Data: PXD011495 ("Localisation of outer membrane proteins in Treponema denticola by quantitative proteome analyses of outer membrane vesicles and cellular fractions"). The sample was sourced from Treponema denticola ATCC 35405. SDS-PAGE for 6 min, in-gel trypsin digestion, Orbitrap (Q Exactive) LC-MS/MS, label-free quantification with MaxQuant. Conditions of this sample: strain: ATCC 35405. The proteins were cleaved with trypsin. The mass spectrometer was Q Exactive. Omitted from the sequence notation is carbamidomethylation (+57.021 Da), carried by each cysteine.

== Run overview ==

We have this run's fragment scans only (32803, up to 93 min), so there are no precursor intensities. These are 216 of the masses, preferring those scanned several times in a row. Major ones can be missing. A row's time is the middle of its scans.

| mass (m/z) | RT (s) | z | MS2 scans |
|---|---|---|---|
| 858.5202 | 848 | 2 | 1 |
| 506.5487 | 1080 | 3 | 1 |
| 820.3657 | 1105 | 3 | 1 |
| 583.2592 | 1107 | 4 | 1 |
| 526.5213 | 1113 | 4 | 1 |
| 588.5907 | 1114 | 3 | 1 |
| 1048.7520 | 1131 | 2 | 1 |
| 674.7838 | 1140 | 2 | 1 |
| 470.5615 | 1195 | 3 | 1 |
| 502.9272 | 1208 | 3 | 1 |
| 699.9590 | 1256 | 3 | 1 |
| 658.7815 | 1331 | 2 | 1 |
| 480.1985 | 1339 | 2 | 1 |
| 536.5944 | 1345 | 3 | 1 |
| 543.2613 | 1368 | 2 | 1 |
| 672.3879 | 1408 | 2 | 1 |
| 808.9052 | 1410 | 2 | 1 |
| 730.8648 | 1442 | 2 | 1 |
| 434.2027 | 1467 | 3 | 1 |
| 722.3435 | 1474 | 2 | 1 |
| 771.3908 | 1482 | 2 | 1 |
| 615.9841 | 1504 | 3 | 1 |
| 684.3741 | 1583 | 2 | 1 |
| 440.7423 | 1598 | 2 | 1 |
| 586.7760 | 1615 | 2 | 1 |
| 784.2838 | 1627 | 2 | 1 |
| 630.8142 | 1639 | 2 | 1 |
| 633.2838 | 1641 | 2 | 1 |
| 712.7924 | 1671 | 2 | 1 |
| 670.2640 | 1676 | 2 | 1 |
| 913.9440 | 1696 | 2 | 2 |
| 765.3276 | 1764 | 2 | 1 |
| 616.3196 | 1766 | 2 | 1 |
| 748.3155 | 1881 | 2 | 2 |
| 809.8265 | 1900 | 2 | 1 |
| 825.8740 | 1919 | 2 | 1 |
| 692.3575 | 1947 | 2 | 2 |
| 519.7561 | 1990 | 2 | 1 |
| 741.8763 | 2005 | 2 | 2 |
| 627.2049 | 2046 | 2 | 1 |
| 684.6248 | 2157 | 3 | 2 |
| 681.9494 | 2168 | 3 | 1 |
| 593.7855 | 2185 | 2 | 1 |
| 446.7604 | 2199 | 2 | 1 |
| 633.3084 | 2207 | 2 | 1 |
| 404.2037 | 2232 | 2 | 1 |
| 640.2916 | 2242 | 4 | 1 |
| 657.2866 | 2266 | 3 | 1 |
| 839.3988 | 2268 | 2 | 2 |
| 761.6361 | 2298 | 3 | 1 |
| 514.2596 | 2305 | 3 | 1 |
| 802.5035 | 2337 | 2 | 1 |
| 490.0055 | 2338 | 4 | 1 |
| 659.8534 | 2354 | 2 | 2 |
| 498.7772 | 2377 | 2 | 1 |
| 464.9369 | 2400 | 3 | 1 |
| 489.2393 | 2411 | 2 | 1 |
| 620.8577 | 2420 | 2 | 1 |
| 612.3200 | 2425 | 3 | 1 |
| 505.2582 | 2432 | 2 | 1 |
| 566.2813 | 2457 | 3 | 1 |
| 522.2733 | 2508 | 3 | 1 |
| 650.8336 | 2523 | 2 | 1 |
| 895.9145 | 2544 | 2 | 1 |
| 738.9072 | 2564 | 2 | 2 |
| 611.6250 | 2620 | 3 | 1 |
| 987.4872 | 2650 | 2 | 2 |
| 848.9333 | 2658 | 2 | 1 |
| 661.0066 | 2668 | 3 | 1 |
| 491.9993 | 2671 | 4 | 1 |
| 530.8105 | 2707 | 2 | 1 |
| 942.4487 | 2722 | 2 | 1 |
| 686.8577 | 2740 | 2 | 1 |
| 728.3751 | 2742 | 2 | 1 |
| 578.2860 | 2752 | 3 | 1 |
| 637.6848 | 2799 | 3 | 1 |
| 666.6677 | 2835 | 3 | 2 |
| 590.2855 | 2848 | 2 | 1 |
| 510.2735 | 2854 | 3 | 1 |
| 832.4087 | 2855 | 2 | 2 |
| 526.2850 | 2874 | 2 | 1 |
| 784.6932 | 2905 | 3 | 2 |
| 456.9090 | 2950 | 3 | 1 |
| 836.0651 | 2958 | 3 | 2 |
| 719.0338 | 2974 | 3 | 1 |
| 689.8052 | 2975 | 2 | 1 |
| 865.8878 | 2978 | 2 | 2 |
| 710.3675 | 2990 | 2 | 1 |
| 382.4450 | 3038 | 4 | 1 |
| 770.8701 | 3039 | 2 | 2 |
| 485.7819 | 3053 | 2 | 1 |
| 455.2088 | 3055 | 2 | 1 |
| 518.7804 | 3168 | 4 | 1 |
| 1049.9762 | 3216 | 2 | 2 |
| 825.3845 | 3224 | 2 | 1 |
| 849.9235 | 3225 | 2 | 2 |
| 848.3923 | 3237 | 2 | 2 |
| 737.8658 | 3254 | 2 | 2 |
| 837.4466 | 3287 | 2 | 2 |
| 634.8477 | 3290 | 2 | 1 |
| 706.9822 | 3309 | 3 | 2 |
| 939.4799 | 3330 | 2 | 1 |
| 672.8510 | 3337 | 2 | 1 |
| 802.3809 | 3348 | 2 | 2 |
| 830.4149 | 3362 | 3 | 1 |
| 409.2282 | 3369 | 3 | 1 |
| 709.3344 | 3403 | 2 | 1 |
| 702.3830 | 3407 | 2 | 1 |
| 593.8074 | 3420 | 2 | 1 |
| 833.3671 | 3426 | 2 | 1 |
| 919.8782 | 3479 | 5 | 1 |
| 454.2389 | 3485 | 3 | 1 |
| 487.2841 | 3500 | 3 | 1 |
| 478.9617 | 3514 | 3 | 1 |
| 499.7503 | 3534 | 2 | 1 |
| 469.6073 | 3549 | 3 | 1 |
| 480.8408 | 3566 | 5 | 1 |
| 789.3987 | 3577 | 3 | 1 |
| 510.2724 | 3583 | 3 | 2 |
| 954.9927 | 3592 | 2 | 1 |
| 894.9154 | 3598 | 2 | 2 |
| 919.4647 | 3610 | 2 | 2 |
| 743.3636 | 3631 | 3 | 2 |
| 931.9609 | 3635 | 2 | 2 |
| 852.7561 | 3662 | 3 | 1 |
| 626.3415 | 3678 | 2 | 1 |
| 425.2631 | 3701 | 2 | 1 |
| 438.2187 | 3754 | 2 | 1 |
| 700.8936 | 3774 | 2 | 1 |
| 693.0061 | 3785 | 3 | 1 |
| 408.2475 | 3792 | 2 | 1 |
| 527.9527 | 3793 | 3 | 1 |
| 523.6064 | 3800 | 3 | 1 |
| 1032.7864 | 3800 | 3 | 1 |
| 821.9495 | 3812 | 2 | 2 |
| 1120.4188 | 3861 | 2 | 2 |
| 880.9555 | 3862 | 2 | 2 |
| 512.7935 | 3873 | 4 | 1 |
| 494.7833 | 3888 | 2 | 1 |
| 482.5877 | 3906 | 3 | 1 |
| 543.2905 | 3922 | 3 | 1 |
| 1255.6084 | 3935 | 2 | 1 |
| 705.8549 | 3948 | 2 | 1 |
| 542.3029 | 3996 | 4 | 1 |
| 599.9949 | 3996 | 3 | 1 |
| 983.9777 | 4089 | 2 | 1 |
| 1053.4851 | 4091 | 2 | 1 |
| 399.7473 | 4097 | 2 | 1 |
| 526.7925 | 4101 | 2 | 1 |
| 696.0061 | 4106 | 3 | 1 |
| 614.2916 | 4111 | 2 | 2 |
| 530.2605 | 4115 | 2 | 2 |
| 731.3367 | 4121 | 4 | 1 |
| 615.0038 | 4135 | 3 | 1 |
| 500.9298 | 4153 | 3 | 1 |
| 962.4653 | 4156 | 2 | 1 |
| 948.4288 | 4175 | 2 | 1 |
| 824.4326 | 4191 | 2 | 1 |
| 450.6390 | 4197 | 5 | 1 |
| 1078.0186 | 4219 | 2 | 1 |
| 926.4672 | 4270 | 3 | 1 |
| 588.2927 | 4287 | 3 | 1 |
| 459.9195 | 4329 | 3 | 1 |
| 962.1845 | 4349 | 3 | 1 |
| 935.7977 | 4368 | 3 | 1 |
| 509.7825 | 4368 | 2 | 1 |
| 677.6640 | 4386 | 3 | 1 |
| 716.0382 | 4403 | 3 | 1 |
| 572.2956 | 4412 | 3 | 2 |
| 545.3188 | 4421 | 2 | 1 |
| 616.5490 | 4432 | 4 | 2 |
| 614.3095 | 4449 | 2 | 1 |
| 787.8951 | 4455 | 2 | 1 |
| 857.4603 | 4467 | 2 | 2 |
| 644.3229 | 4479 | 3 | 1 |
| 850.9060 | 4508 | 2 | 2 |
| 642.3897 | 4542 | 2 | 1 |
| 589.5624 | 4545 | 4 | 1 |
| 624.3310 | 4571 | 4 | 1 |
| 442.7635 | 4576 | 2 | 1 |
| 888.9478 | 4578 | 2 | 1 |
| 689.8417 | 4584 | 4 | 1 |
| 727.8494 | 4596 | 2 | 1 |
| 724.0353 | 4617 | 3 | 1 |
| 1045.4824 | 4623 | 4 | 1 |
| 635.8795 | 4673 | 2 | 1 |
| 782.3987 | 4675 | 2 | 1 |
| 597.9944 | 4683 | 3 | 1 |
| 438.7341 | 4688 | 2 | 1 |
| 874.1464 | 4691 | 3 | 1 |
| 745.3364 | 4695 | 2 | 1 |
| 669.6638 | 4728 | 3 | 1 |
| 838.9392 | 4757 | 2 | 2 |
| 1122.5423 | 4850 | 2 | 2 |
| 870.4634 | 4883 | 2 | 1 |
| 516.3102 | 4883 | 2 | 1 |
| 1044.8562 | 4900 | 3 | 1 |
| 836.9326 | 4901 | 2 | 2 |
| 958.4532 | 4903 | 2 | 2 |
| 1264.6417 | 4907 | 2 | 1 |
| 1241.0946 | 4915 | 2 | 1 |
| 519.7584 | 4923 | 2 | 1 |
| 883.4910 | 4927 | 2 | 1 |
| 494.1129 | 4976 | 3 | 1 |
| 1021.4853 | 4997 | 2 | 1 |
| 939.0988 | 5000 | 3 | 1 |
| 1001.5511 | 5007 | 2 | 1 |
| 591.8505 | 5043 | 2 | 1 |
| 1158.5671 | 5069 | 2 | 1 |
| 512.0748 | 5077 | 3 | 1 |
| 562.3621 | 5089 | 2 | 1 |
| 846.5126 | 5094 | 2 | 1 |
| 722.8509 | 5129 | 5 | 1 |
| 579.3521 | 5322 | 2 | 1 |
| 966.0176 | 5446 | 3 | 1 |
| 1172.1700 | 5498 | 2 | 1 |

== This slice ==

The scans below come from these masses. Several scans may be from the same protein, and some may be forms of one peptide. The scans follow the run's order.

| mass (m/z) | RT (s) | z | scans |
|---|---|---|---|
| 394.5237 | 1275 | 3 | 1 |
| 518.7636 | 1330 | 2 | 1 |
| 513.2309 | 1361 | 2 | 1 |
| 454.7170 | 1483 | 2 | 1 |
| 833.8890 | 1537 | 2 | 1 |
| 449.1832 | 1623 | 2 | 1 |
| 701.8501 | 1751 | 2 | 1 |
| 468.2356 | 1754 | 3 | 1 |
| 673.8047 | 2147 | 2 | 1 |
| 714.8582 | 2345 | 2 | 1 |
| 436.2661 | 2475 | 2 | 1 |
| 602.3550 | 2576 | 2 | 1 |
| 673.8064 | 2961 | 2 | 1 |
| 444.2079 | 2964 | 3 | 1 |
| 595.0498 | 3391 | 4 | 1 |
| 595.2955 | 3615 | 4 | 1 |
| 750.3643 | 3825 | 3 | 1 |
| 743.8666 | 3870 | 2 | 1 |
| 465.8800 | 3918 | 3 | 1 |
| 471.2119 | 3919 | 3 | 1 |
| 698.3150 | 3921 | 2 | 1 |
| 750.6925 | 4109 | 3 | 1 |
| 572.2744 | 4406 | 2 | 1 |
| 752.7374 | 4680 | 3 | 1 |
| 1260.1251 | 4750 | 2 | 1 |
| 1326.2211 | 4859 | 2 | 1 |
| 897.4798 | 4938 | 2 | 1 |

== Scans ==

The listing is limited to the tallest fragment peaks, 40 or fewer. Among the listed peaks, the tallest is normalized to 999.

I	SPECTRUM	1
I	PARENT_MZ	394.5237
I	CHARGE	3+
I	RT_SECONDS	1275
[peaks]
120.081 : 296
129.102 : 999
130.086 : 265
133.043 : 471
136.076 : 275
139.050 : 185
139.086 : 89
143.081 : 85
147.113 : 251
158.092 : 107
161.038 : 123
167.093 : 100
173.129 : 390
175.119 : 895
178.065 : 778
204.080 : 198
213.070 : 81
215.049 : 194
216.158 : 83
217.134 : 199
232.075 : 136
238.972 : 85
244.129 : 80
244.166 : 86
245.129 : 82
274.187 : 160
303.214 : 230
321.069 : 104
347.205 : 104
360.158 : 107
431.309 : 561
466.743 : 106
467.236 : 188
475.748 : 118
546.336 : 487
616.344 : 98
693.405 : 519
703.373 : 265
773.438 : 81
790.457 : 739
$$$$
Peptide: ACCPFDKKR (confidence 0.99)
Assigned peaks:
- 120.081: imm(F)
- 133.043: imm(C(cam))
- 158.092: y1-NH3
- 175.119: y1
- 204.080: a2
- 216.158: y3 2+
- 217.134: int PF-CO
- 232.075: b2
- 244.129: int DK
- 245.129: int PF
- 303.214: y2
- 321.069: int CC
- 347.205: y5 2+
- 360.158: int PFD
- 431.309: y3
- 466.743: y7-H2O 2+
- 467.236: y7-NH3 2+
- 475.748: y7 2+
- 546.336: y4
- 616.344: int PFDKK
- 693.405: y5
- 773.438: y6-NH3
- 790.457: y6

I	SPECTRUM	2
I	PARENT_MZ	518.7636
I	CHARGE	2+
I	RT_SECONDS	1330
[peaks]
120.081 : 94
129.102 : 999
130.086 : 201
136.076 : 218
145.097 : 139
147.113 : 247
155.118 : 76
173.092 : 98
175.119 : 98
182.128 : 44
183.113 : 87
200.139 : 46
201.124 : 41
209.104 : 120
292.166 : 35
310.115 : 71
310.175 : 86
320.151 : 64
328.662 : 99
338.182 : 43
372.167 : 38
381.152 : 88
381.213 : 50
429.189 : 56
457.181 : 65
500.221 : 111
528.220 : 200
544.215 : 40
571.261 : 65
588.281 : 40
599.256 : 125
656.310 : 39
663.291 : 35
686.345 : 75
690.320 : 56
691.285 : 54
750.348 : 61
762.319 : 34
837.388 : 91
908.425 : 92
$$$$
Peptide: KAFGDHAYK (confidence 0.99)
Assigned peaks:
- 120.081: imm(F)
- 129.102: y1-H2O
- 130.086: y1-NH3
- 136.076: imm(Y)
- 147.113: y1
- 182.128: b2-H2O
- 183.113: b2-NH3
- 200.139: b2
- 292.166: y2-H2O
- 310.115: int GDH
- 310.175: y2
- 320.151: b6-NH3 2+
- 328.662: b6 2+
- 372.167: int HAY
- 381.152: int GDHA
- 381.213: y3
- 457.181: int FGDH
- 656.310: b6
- 690.320: y6
- 837.388: y7
- 908.425: y8

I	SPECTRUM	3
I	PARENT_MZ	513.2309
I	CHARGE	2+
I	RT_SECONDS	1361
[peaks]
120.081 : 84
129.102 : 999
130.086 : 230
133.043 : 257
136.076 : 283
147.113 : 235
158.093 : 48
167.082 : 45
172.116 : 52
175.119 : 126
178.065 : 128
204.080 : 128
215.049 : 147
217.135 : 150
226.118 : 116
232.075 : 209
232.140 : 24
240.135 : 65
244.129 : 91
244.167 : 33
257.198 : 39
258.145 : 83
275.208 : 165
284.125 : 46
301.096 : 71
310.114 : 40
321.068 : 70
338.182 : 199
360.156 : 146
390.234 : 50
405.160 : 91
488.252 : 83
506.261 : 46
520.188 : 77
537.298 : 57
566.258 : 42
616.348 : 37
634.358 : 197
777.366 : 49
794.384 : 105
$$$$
Relative to scan 1, this peptide measures about 156.10 Da lighter. Shared peaks include that scan's b2. Moved by the same mass: scan 1's y2 to 147.113 (y1 here), y3 to 275.208 (y2 here), y4 to 390.234 (y3 here), y5 to 537.298 (y4 here), y6 to 634.358 (y5 here).
Peptide: ACCPFDKK (confidence 0.98)
Assigned peaks:
- 120.081: imm(F)
- 129.102: y1-H2O
- 130.086: y1-NH3
- 133.043: imm(C(cam))
- 147.113: y1
- 204.080: a2
- 232.075: b2
- 257.198: y2-H2O
- 275.208: y2
- 360.156: int PFD
- 390.234: y3
- 405.160: int CPF
- 488.252: int PFDK
- 520.188: int CPFD
- 537.298: y4
- 616.348: y5-H2O
- 634.358: y5
- 777.366: y6-NH3
- 794.384: y6

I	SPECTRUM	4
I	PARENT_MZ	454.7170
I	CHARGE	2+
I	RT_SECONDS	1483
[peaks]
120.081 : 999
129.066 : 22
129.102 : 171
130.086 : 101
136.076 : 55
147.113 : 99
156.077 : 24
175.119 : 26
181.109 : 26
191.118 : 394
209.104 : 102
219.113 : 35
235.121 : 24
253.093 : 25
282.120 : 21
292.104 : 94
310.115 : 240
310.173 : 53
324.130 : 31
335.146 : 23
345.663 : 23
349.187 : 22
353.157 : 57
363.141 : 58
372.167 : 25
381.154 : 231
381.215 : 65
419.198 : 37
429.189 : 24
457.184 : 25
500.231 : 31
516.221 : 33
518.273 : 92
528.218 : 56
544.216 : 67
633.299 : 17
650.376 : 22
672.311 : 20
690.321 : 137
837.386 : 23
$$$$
Relative to scan 2, the neutral mass is about 128.09 Da lighter. The peaks in common include that scan's y1, y2, y3, y6 and y7. Moved by the same mass: scan 2's b6 to 528.218 (b5 here).
Peptide: AFGDHAYK (confidence 0.99)
Assigned peaks:
- 120.081: imm(F)
- 129.102: y1-H2O
- 130.086: y1-NH3
- 136.076: imm(Y)
- 147.113: y1
- 181.109: int HA-CO
- 191.118: a2
- 209.104: int HA
- 219.113: b2
- 253.093: int DH
- 310.115: int GDH
- 310.173: y2
- 324.130: int DHA
- 345.663: y6 2+
- 372.167: int HAY
- 381.154: int GDHA
- 381.215: y3
- 419.198: y7 2+
- 457.184: int FGDH
- 518.273: y4
- 528.218: b5
- 633.299: y5
- 672.311: y6-H2O
- 690.321: y6
- 837.386: y7

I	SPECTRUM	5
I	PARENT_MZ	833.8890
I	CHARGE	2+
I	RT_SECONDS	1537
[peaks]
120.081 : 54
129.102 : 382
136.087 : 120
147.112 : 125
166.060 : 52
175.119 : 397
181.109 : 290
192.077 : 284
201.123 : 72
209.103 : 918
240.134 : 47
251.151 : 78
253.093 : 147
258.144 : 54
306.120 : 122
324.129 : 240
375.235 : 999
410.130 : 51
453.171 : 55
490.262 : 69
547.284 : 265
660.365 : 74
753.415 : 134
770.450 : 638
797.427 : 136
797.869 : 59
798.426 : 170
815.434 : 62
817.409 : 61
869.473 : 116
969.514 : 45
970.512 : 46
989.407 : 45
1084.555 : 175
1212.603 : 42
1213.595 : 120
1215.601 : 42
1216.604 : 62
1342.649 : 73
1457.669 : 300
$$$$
Peptide: unidentified

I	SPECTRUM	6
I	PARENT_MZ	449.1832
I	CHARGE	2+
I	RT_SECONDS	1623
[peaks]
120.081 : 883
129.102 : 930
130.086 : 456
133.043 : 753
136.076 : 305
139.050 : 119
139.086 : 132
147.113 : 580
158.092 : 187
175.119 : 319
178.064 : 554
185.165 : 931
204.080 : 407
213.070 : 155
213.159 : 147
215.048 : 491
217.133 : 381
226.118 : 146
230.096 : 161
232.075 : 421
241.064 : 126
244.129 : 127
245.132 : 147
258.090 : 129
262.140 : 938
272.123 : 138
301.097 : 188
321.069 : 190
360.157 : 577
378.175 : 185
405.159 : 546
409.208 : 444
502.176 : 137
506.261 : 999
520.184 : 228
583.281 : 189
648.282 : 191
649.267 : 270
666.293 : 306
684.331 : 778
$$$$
Compared with scan 3, this peptide measures about 128.10 Da lighter. Recurring here: scan 3's b2 and y1. Moved by the same mass: that scan's y3 to 262.140 (y2 here), y4 to 409.208 (y3 here), y5 to 506.261 (y4 here), y6 to 666.293 (y5 here).
Peptide: ACCPFDK (confidence 0.99)
Assigned peaks:
- 120.081: imm(F)
- 129.102: y1-H2O
- 130.086: y1-NH3
- 133.043: imm(C(cam))
- 147.113: y1
- 204.080: a2
- 230.096: int CP-CO
- 232.075: b2
- 244.129: y2-H2O
- 258.090: int CP
- 262.140: y2
- 321.069: int CC
- 360.157: int PFD
- 405.159: int CPF
- 409.208: y3
- 506.261: y4
- 520.184: int CPFD
- 648.282: y5-H2O
- 649.267: y5-NH3
- 666.293: y5

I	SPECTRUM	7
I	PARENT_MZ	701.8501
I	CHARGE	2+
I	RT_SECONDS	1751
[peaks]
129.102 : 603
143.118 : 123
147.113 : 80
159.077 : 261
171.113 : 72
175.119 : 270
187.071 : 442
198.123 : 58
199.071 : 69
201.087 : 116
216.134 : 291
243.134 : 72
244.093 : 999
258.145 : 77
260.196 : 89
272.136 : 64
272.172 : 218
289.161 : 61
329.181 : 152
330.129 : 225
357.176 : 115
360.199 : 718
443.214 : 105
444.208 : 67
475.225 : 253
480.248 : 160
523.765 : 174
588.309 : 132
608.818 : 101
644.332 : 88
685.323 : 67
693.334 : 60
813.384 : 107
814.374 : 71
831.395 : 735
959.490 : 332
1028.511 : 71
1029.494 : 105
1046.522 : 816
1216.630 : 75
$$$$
Peptide: DAGLSKENIDANR (confidence 0.99)
Assigned peaks:
- 143.118: int GL-CO
- 159.077: a2
- 171.113: int GL
- 175.119: y1
- 187.071: b2
- 198.123: int SK-H2O
- 216.134: int SK
- 244.093: b3
- 258.145: int KE
- 272.136: y2-NH3
- 289.161: y2
- 329.181: a4
- 357.176: b4
- 360.199: y3
- 444.208: b5
- 475.225: y4
- 480.248: y8 2+
- 523.765: y9 2+
- 588.309: y5
- 608.818: y11 2+
- 644.332: y12 2+
- 685.323: y6-NH3
- 693.334: parent-NH3 2+
- 813.384: y7-H2O
- 814.374: y7-NH3
- 831.395: y7
- 959.490: y8
- 1028.511: y9-H2O
- 1029.494: y9-NH3
- 1046.522: y9
- 1216.630: y11

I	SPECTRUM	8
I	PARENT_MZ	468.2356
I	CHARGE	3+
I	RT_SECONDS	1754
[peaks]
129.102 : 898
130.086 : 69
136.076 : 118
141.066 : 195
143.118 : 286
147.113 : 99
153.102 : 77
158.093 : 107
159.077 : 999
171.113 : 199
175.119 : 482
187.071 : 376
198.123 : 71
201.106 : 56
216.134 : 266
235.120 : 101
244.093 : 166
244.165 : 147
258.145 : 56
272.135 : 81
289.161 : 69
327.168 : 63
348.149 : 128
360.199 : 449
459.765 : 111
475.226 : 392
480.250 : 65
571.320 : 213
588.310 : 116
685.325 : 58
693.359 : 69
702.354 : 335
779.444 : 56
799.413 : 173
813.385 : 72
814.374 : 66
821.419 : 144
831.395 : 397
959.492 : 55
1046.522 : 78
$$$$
Same neutral mass as scan 7, at another charge and at about the same time. Shared peaks include scan 7's y2, y3, y4, y5, y7, y8, y8 2+ and y9.
Peptide: DAGLSKENIDANR (confidence 0.99)
Assigned peaks:
- 143.118: int GL-CO
- 158.093: y1-NH3
- 159.077: a2
- 171.113: int GL
- 175.119: y1
- 187.071: b2
- 198.123: int SK-H2O
- 216.134: int SK
- 244.093: b3
- 258.145: int KE
- 272.135: y2-NH3
- 289.161: y2
- 360.199: y3
- 475.226: y4
- 480.250: y8 2+
- 588.310: y5
- 685.325: y6-NH3
- 702.354: y6
- 813.385: y7-H2O
- 814.374: y7-NH3
- 831.395: y7
- 959.492: y8
- 1046.522: y9

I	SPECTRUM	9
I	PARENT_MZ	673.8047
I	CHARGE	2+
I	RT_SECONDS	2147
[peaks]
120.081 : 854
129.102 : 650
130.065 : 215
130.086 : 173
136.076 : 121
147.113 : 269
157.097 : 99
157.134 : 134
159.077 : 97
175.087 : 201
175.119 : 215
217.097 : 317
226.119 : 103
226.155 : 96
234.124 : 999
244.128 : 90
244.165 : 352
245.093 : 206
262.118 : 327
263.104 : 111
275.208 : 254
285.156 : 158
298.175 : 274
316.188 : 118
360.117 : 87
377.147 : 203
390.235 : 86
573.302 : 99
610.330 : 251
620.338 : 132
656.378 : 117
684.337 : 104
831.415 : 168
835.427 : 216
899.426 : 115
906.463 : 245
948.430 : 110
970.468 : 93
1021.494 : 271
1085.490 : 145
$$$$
Peptide: NFDASQFM(ox)DKK (confidence 0.99)
Assigned peaks:
- 120.081: imm(F)
- 129.102: y1-H2O
- 130.086: y1-NH3
- 147.113: y1
- 159.077: int AS
- 234.124: a2
- 244.128: int DK
- 245.093: b2-NH3
- 262.118: b2
- 263.104: int FD
- 275.208: y2
- 360.117: b3-NH3
- 377.147: b3
- 390.235: y3
- 620.338: y5-CH4SO
- 684.337: y5
- 835.427: y7-CH4SO
- 899.426: y7
- 906.463: y8-CH4SO
- 970.468: y8
- 1021.494: y9-CH4SO
- 1085.490: y9

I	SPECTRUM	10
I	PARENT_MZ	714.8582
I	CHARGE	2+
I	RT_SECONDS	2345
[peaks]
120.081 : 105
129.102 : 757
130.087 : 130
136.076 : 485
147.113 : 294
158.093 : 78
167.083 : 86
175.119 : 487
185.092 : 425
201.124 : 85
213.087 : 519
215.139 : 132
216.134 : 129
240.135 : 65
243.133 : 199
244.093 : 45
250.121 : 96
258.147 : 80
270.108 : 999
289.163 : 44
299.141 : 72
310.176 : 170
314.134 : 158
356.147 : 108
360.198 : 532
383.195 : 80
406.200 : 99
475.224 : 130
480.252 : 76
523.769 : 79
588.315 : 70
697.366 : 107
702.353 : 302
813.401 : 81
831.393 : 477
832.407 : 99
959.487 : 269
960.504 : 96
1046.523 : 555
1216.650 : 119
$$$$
Compared with scan 7, this peptide measures about 26.02 Da heavier. The peaks in common include that scan's y4, y5, y7, y8, y8 2+, y9, y9 2+ and y11. Moved by the same mass: scan 7's b2 to 213.087, b3 to 270.108, b4 to 383.195.
Peptide: (+26)-DAGLSKENIDANR (confidence 0.85)
Assigned peaks:
- 158.093: y1-NH3
- 175.119: y1
- 185.092: a2
- 201.124: int LS
- 213.087: b2
- 216.134: int SK
- 240.135: int KE-H2O
- 244.093: int EN
- 258.147: int KE
- 270.108: b3
- 289.163: y2
- 360.198: y3
- 383.195: b4
- 475.224: y4
- 480.252: y8 2+
- 523.769: y9 2+
- 588.315: y5
- 702.353: y6
- 813.401: y7-H2O
- 831.393: y7
- 959.487: y8
- 1046.523: y9
- 1216.650: y11

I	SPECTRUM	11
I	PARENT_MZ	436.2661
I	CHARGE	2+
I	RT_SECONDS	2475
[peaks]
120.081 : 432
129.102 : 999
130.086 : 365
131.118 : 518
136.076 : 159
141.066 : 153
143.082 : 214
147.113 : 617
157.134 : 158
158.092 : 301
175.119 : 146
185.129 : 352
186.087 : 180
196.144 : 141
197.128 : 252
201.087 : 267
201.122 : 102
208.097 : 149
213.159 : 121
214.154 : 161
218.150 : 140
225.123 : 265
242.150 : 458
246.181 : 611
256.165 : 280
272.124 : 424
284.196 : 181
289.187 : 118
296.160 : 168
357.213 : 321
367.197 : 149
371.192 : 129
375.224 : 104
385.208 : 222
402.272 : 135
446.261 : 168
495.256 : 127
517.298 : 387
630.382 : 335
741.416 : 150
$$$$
Peptide: IQIAAEVK (confidence 0.99)
Assigned peaks:
- 129.102: y1-H2O
- 130.086: y1-NH3
- 147.113: y1
- 214.154: a2
- 225.123: b2-NH3
- 242.150: b2
- 246.181: y2
- 256.165: int IAA
- 272.124: int AAE
- 357.213: y3-H2O
- 371.192: int AAEV
- 375.224: y3
- 385.208: int IAAE
- 446.261: y4
- 517.298: y5
- 630.382: y6
- 741.416: y7-NH3

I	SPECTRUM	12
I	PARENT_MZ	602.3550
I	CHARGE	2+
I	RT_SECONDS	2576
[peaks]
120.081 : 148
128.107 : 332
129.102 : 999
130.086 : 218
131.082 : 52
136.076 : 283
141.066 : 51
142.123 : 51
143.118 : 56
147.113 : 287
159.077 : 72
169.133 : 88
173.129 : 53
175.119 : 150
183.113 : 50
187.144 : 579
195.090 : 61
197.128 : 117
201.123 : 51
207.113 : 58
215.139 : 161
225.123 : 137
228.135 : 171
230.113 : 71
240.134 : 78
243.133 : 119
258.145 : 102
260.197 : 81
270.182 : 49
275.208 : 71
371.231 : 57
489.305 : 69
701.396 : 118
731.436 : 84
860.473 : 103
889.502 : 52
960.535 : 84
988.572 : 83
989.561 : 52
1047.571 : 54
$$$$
Peptide: TIKELETQLK via the M+1 peak (confidence 0.99)
Assigned peaks:
- 129.102: y1-H2O
- 130.086: y1-NH3
- 147.113: y1
- 187.144: a2
- 197.128: b2-H2O
- 215.139: b2
- 260.197: y2
- 371.231: y3-NH3
- 489.305: y4
- 731.436: y6
- 860.473: y7
- 988.572: y8

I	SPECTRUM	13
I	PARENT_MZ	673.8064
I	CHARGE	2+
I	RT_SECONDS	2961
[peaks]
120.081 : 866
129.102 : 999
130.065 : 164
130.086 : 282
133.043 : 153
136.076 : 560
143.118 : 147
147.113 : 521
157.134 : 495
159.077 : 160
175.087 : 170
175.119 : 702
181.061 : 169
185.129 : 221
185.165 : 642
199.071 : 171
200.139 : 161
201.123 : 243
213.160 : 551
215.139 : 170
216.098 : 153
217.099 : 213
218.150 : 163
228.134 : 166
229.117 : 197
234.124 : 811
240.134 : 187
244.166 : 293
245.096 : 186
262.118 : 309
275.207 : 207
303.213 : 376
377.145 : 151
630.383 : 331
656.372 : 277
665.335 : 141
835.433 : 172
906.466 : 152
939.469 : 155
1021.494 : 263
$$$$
Same precursor as scan 9, but 14 min later. Shared peaks include that scan's b2, b3, y1 and y2.
Peptide: NFDASQFM(ox)DKK (confidence 0.90)
Assigned peaks:
- 120.081: imm(F)
- 129.102: y1-H2O
- 130.086: y1-NH3
- 147.113: y1
- 234.124: a2
- 245.096: b2-NH3
- 262.118: b2
- 275.207: y2
- 377.145: b3
- 835.433: y7-CH4SO
- 906.466: y8-CH4SO
- 1021.494: y9-CH4SO

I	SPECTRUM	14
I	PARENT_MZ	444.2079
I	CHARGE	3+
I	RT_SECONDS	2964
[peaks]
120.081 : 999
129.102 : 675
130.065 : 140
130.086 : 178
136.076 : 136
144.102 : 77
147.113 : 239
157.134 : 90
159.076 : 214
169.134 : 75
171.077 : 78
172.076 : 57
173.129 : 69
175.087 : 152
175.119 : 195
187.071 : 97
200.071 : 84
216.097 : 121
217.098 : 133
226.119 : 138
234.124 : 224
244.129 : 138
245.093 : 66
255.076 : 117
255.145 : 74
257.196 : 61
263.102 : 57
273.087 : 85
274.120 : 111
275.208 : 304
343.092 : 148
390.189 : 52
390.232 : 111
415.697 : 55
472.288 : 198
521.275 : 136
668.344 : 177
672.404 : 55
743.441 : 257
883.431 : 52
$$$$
Compared with scan 9, the neutral mass is about 15.99 Da lighter. Recurring here: scan 9's y1, y2 and y3. Shifted by that mass: that scan's y5 to 668.344, y7 to 883.431.
Peptide: NFDASQFMDKK (confidence 0.99)
Assigned peaks:
- 120.081: imm(F)
- 129.102: y1-H2O
- 130.086: y1-NH3
- 147.113: y1
- 234.124: a2
- 245.093: b2-NH3
- 257.196: y2-H2O
- 275.208: y2
- 390.189: y6-NH3 2+
- 390.232: y3
- 521.275: y4
- 668.344: y5
- 883.431: y7

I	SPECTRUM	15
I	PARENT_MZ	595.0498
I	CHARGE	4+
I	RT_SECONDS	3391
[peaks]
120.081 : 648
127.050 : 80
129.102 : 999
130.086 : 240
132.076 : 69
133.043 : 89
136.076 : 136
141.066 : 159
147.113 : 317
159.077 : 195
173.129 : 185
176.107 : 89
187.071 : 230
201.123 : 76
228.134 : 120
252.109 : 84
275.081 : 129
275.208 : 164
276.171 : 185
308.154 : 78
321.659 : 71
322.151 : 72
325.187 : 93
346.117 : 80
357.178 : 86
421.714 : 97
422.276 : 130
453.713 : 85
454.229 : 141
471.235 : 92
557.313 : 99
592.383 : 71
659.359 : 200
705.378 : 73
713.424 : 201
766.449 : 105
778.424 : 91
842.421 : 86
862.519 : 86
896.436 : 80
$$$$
Peptide: GEINCAASGSLGFGGHNGVAVFKK (confidence 0.90)
Assigned peaks:
- 120.081: imm(F)
- 129.102: y1-H2O
- 130.086: y1-NH3
- 133.043: imm(C(cam))
- 147.113: y1
- 159.077: a2
- 187.071: b2
- 228.134: int GVA
- 252.109: int GGH
- 275.208: y2
- 346.117: int NCA
- 357.178: int EIN
- 422.276: y3
- 557.313: y11 2+
- 592.383: y5
- 659.359: y13 2+
- 862.519: y8

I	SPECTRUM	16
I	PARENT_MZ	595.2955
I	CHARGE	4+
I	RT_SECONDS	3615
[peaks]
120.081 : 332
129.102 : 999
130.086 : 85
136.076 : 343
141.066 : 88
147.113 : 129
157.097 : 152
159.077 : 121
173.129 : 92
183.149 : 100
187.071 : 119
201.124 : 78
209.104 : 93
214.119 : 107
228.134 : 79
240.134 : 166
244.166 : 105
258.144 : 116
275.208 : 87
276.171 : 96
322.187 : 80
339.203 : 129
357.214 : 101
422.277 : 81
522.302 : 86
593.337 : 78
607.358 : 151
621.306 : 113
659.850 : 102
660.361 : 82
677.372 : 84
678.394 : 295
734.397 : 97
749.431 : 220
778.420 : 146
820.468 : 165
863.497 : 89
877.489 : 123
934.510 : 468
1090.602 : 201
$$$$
Relative to scan 15, this peptide measures about 0.98 Da heavier. Recurring here: scan 15's b2, y1, y2 and y3. Shifted by that mass, divided by the ion's charge: that scan's y8 to 863.497, y13 2+ to 659.850.
Peptide: GEINCAASGSLGFGGHN(deam)GVAVFKK (confidence 0.80)
Assigned peaks:
- 120.081: imm(F)
- 129.102: y1-H2O
- 130.086: y1-NH3
- 147.113: y1
- 159.077: a2
- 187.071: b2
- 275.208: y2
- 422.277: y3
- 659.850: y13 2+
- 863.497: y8

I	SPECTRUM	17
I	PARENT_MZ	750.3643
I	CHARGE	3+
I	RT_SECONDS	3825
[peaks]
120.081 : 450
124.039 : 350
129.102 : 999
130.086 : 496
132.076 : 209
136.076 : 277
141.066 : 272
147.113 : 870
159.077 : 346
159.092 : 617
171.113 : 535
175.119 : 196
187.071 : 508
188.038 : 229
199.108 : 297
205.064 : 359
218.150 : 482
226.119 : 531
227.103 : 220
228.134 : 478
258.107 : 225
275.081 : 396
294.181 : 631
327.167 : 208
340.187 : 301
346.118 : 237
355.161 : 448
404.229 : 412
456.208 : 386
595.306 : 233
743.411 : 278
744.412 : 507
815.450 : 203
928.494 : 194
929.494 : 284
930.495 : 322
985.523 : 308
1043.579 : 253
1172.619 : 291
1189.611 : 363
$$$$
Against scan 15, the neutral mass is about 128.10 Da lighter. Recurring here: that scan's b2 and y1. Moved by the same mass, divided by the ion's charge: that scan's y3 to 294.181 (y2 here), y13 2+ to 595.306 (y12 2+ here).
Peptide: GEINCAASGSLGFGGHNGVAVFK (confidence 0.90)
Assigned peaks:
- 120.081: imm(F)
- 129.102: y1-H2O
- 130.086: y1-NH3
- 147.113: y1
- 159.077: a2
- 187.071: b2
- 228.134: int GVA
- 294.181: y2
- 346.118: int NCA
- 595.306: y12 2+
- 928.494: y9
- 985.523: y10
- 1189.611: y12
Probable co-eluting peptide: TPQEINAPELWAK (2+), giving b2 199.108, y2 218.150, b3 327.167, y3 404.229, b4 456.208, y6 743.411

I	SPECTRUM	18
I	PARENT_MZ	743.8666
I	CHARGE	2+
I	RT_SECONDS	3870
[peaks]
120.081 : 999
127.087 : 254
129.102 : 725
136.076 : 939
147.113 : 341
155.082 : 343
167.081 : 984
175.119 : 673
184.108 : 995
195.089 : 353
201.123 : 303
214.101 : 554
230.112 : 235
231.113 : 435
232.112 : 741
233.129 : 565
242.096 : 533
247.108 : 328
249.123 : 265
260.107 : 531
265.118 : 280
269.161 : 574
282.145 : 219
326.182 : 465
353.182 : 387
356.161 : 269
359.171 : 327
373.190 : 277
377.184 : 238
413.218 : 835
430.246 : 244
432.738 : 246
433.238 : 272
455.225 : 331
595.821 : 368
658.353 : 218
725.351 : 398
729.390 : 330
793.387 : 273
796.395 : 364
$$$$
Peptide: FTQFAVAAASQAM(ox)K (confidence 0.90)
Assigned peaks:
- 120.081: imm(F)
- 129.102: y1-H2O
- 147.113: y1
- 231.113: b2-H2O
- 249.123: b2
- 359.171: b3-H2O
- 377.184: b3
- 658.353: y7-CH4SO
- 729.390: y8-CH4SO
- 793.387: y8

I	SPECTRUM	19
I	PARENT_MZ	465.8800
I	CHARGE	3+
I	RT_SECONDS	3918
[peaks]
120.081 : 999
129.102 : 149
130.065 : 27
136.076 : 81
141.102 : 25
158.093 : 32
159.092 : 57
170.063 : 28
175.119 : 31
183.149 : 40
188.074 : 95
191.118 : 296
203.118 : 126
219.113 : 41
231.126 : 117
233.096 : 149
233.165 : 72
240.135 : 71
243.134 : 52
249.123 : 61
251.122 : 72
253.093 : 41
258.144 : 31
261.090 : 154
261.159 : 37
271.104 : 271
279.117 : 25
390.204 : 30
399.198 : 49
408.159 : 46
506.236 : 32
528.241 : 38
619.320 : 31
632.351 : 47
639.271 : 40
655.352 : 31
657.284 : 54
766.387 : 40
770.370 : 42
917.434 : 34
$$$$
Peptide: AFMEFLEEKHD (confidence 0.99)
Assigned peaks:
- 120.081: imm(F)
- 191.118: a2
- 219.113: b2
- 233.096: int ME-CO
- 233.165: int FL-CO
- 240.135: int EK-H2O
- 243.134: int LE
- 251.122: int FM-CO
- 253.093: y2-H2O
- 258.144: int EK
- 261.090: int ME
- 261.159: int FL
- 271.104: y2
- 279.117: int FM
- 390.204: int EFL
- 399.198: y3
- 408.159: int FME
- 528.241: y4
- 639.271: y5-H2O
- 657.284: y5
- 770.370: y6
- 917.434: y7

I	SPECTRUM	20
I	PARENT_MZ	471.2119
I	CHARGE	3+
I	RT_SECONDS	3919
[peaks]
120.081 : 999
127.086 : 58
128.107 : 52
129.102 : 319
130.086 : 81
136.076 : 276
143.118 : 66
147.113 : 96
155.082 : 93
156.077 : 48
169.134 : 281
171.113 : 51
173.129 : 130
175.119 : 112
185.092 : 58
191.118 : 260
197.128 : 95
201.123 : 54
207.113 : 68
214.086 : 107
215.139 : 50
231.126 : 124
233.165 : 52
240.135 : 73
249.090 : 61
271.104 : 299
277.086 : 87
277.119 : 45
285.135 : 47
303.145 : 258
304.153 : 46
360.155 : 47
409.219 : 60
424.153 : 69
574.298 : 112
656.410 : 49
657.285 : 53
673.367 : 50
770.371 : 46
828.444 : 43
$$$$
Compared with scan 19, the neutral mass is about 16.00 Da heavier. Shared peaks include scan 19's y2, y5 and y6.
Peptide: AFM(ox)EFLEEKHD (confidence 0.90)
Assigned peaks:
- 120.081: imm(F)
- 191.118: a2
- 271.104: y2
- 424.153: int FM(ox)E
- 657.285: y5
- 770.371: y6

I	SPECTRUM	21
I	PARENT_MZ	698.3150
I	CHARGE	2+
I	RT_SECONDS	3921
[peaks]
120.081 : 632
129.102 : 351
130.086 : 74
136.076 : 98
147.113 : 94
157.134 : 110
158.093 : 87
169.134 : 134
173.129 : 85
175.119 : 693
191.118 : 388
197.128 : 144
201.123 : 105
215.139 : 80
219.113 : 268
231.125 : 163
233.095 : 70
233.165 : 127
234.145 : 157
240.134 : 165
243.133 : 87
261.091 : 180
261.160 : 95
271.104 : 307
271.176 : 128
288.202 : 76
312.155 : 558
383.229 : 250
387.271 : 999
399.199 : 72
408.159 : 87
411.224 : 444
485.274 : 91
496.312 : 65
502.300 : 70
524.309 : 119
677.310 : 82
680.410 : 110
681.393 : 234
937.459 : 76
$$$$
The same neutral mass as scan 19, in a different charge state and at about the same time. Shared peaks include scan 19's b2, y2 and y3.
Peptide: AFMEFLEEKHD (confidence 0.90)
Assigned peaks:
- 120.081: imm(F)
- 191.118: a2
- 219.113: b2
- 271.104: y2
- 399.199: y3
- 408.159: int FME

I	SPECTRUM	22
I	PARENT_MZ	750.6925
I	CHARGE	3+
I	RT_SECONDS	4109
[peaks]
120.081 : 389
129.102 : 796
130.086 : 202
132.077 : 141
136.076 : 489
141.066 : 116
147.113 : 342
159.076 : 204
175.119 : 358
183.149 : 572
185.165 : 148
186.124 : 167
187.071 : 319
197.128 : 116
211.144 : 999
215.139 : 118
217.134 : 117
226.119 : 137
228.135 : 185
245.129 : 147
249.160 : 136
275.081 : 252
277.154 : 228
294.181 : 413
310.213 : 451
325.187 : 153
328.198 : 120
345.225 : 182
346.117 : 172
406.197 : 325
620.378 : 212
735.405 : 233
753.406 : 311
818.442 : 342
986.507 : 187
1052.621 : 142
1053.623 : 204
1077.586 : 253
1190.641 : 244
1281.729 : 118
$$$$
Against scan 17, this peptide measures about 0.98 Da heavier. Shared peaks include that scan's b2, y1 and y2. Shifted by that mass: scan 17's y10 to 986.507.
Peptide: GEINCAASGSLGFGGHN(deam)GVAVFK (confidence 0.90)
Assigned peaks:
- 120.081: imm(F)
- 129.102: y1-H2O
- 130.086: y1-NH3
- 147.113: y1
- 159.076: a2
- 187.071: b2
- 197.128: y3 2+
- 228.135: int GVA
- 277.154: y2-NH3
- 294.181: y2
- 346.117: int NCA
- 620.378: y6
- 735.405: y7
- 986.507: y10

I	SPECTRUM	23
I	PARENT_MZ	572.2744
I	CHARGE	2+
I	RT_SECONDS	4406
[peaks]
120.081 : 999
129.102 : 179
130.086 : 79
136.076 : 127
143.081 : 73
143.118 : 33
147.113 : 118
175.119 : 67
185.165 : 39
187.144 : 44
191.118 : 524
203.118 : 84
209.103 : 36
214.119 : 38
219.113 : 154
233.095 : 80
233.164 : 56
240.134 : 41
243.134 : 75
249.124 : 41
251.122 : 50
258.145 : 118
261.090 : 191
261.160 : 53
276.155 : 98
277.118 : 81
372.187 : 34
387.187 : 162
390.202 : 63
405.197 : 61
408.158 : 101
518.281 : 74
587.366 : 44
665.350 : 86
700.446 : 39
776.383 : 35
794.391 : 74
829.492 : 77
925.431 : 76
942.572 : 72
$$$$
Against scan 19, the neutral mass is about 252.08 Da lighter. The peaks in common include scan 19's b2. Shifted by that mass: scan 19's y3 to 147.113 (y1 here), y4 to 276.155 (y2 here), y5 to 405.197 (y3 here), y6 to 518.281 (y4 here), y7 to 665.350 (y5 here).
Peptide: AFMEFLEEK (confidence 0.99)
Assigned peaks:
- 120.081: imm(F)
- 129.102: y1-H2O
- 130.086: y1-NH3
- 147.113: y1
- 191.118: a2
- 219.113: b2
- 233.095: int ME-CO
- 233.164: int FL-CO
- 243.134: int LE
- 249.124: int EF-CO
- 258.145: y2-H2O
- 261.090: int ME
- 261.160: int FL
- 276.155: y2
- 277.118: int EF
- 387.187: y3-H2O
- 390.202: int EFL
- 405.197: y3
- 408.158: int FME
- 518.281: y4
- 665.350: y5
- 776.383: y6-H2O
- 794.391: y6
- 925.431: y7
Probable co-eluting peptide: AAAVANYLIELGVQKR (3+), giving b2 143.081, y1 175.119, b3 214.119, y6 700.446, y7 829.492, y8 942.572

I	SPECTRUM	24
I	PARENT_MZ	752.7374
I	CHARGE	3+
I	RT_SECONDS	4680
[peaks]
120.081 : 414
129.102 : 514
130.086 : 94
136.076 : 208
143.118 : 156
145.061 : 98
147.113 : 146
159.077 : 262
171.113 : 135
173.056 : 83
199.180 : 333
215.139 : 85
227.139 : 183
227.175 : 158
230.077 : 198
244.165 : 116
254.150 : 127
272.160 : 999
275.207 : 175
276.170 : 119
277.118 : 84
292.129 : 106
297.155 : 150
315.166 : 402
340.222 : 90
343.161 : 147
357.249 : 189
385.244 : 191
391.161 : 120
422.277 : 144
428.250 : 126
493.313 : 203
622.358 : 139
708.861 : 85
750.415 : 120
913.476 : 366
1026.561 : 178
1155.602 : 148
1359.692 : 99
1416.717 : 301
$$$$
Peptide: TGIILGN(deam)GIGGFEIYQEAFKK (confidence 0.85); or TGIILGNGIGGFEIYQEAFKK via the M+1 peak (confidence 0.05)
The 1 Da shift has two readings: isotope or deamidation.
Assigned peaks (first sequence):
- 120.081: imm(F)
- 129.102: y1-H2O
- 130.086: y1-NH3
- 136.076: imm(Y)
- 143.118: int GI-CO
- 145.061: int GN(deam)-CO
- 147.113: y1
- 159.077: b2
- 171.113: int GI
- 173.056: int GN(deam)
- 199.180: int II-CO
- 227.175: int II
- 230.077: int GN(deam)G
- 244.165: a3
- 254.150: b3-H2O
- 272.160: b3
- 275.207: y2
- 276.170: int FK
- 277.118: int FE
- 292.129: int YQ
- 343.161: int LGN(deam)G
- 357.249: a4
- 385.244: b4
- 391.161: int GGFE
- 422.277: y3
- 493.313: y4
- 622.358: y5
- 708.861: y12 2+
- 750.415: y6
- 913.476: y7
- 1026.561: y8
- 1155.602: y9
- 1359.692: y11
- 1416.717: y12

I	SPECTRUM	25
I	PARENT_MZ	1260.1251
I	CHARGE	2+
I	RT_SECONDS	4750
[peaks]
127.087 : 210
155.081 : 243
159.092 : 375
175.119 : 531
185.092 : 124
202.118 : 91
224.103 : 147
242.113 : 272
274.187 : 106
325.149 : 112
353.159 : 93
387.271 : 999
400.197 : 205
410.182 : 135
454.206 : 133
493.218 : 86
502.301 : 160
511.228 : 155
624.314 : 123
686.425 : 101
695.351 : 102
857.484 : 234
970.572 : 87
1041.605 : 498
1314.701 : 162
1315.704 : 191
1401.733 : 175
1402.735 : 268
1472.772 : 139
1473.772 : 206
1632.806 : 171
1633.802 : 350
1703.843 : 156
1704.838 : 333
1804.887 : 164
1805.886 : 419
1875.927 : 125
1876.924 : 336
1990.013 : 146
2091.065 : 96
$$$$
Peptide: GPSWTLATACASGTDALGNALDLVR via the M+2 peak (confidence 0.99)
Assigned peaks:
- 127.087: a2
- 155.081: b2
- 159.092: imm(W)
- 175.119: y1
- 185.092: int PS
- 224.103: b3-H2O
- 242.113: b3
- 274.187: y2
- 387.271: y3
- 410.182: b4-H2O
- 502.301: y4
- 511.228: b5-H2O
- 624.314: b6-H2O
- 686.425: y6
- 695.351: b7-H2O
- 857.484: y8
- 970.572: y9
- 1041.605: y10
- 1314.701: y13
- 1315.704: y13 13C
- 1401.733: y14
- 1402.735: y14 13C
- 1472.772: y15
- 1473.772: y15 13C
- 1632.806: y16
- 1633.802: y16 13C
- 1703.843: y17
- 1704.838: y17 13C
- 1804.887: y18
- 1805.886: y18 13C
- 1875.927: y19
- 1876.924: y19 13C

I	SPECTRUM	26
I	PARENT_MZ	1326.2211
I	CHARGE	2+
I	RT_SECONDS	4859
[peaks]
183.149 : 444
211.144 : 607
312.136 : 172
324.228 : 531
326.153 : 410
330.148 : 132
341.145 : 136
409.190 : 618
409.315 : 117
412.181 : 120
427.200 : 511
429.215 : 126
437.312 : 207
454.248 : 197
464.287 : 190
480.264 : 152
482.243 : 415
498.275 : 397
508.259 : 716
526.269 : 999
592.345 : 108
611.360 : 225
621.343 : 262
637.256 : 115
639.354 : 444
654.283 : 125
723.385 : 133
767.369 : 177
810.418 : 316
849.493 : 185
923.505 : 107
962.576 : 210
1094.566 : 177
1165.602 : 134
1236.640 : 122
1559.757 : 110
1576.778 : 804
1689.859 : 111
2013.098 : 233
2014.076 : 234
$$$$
Peptide: IPPMTVPLLIPNEAAGNISMQFGIK (confidence 0.99)
Assigned peaks:
- 183.149: a2
- 211.144: b2
- 312.136: int PMT-H2O
- 324.228: int PLL
- 326.153: int PPM
- 330.148: int PMT
- 341.145: int PNE
- 412.181: int PNEA
- 427.200: int PPMT
- 429.215: int PMTV
- 437.312: int PLLI
- 464.287: y4
- 526.269: int PPMTV
- 592.345: y5
- 611.360: a6
- 621.343: b6-H2O
- 639.354: b6
- 723.385: y6
- 810.418: y7
- 849.493: b8
- 923.505: y8
- 962.576: b9
- 1094.566: y10
- 1165.602: y11
- 1236.640: y12
- 1559.757: y15-NH3
- 1576.778: y15
- 1689.859: y16
- 2013.098: y19

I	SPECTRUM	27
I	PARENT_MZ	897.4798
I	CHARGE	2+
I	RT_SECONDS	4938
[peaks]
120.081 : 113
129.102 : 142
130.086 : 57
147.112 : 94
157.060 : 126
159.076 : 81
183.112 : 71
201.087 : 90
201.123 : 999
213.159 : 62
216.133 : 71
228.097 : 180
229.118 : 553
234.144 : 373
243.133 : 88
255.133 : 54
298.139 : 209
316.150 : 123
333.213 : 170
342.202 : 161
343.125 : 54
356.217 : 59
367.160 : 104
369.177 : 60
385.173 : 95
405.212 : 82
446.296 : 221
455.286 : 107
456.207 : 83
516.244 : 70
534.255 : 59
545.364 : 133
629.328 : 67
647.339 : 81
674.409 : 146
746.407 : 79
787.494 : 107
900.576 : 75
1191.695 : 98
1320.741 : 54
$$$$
Peptide: DLSSAEGSFLIEVLVSK (confidence 0.99)
Assigned peaks:
- 120.081: imm(F)
- 129.102: y1-H2O
- 130.086: y1-NH3
- 147.112: y1
- 159.076: int SA
- 201.087: int AE
- 201.123: a2
- 213.159: int VL
- 216.133: y2-H2O
- 229.118: b2
- 234.144: y2
- 243.133: int IE
- 298.139: b3-H2O
- 316.150: b3
- 333.213: y3
- 342.202: int IEV
- 356.217: int LIE
- 385.173: b4-H2O
- 405.212: int GSFL
- 446.296: y4
- 455.286: int LIEV
- 456.207: b5-H2O
- 545.364: y5
- 674.409: y6
- 787.494: y7
- 900.576: y8
- 1191.695: y11
- 1320.741: y12

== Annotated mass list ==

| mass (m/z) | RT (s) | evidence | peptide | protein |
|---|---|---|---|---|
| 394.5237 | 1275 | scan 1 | ACCPFDKKR | fabF |
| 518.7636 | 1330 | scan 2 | KAFGDHAYK | fabF |
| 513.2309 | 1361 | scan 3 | ACCPFDKK | fabF |
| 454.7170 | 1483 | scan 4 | AFGDHAYK | fabF |
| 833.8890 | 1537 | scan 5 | unknown | - |
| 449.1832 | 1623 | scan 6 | ACCPFDK | fabF |
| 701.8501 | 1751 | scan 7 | DAGLSKENIDANR | fabF |
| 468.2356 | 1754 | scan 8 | DAGLSKENIDANR | fabF |
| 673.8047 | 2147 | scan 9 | NFDASQFM(ox)DKK | fabF |
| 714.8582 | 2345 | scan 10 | (+26)-DAGLSKENIDANR | fabF |
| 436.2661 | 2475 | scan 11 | IQIAAEVK | fabF |
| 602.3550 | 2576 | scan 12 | TIKELETQLK via the M+1 peak | Phosphonopyruvate decarboxylase, putative (Q73MU3) |
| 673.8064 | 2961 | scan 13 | NFDASQFM(ox)DKK | fabF |
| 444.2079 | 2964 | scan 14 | NFDASQFMDKK | fabF |
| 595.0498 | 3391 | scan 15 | GEINCAASGSLGFGGHNGVAVFKK | fabF |
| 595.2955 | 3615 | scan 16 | GEINCAASGSLGFGGHN(deam)GVAVFKK (uncertain) | fabF, if the peptide is right |
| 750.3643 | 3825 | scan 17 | GEINCAASGSLGFGGHNGVAVFK | fabF |
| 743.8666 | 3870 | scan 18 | FTQFAVAAASQAM(ox)K | fabF |
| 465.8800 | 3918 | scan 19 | AFMEFLEEKHD | Phosphonopyruvate decarboxylase, putative (Q73MU3) |
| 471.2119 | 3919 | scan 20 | AFM(ox)EFLEEKHD | Phosphonopyruvate decarboxylase, putative (Q73MU3) |
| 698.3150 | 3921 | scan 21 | AFMEFLEEKHD | Phosphonopyruvate decarboxylase, putative (Q73MU3) |
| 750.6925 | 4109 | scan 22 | GEINCAASGSLGFGGHN(deam)GVAVFK | fabF |
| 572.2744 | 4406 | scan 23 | AFMEFLEEK | Phosphonopyruvate decarboxylase, putative (Q73MU3) |
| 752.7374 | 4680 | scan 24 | TGIILGN(deam)GIGGFEIYQEAFKK | fabF |
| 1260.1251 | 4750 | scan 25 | GPSWTLATACASGTDALGNALDLVR via the M+2 peak | fabF |
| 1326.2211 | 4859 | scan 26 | IPPMTVPLLIPNEAAGNISMQFGIK | fabF |
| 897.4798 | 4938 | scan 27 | DLSSAEGSFLIEVLVSK | Phosphonopyruvate decarboxylase, putative (Q73MU3) |

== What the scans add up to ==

- Scans 1, 2, 3, 4, 6, 7, 8, 9, 10, 11, 13, 14, 15, 17, 18, 22, 24, 25 and 26: 14 peptides of 3-oxoacyl-[acyl-carrier-protein] synthase 2 (fabF, Q73RP7). These scans cover residues 46-64, 72-119, 128-177, 215-223, 317-325 and 386-409 of its 411 residues. Scan 16 may belong here too.
- Scans 12, 19, 20, 21, 23 and 27: 4 peptides of Phosphonopyruvate decarboxylase, putative (TDE_1414, Q73MU3). These scans cover residues 323-349 and 368-378 of its 378 residues.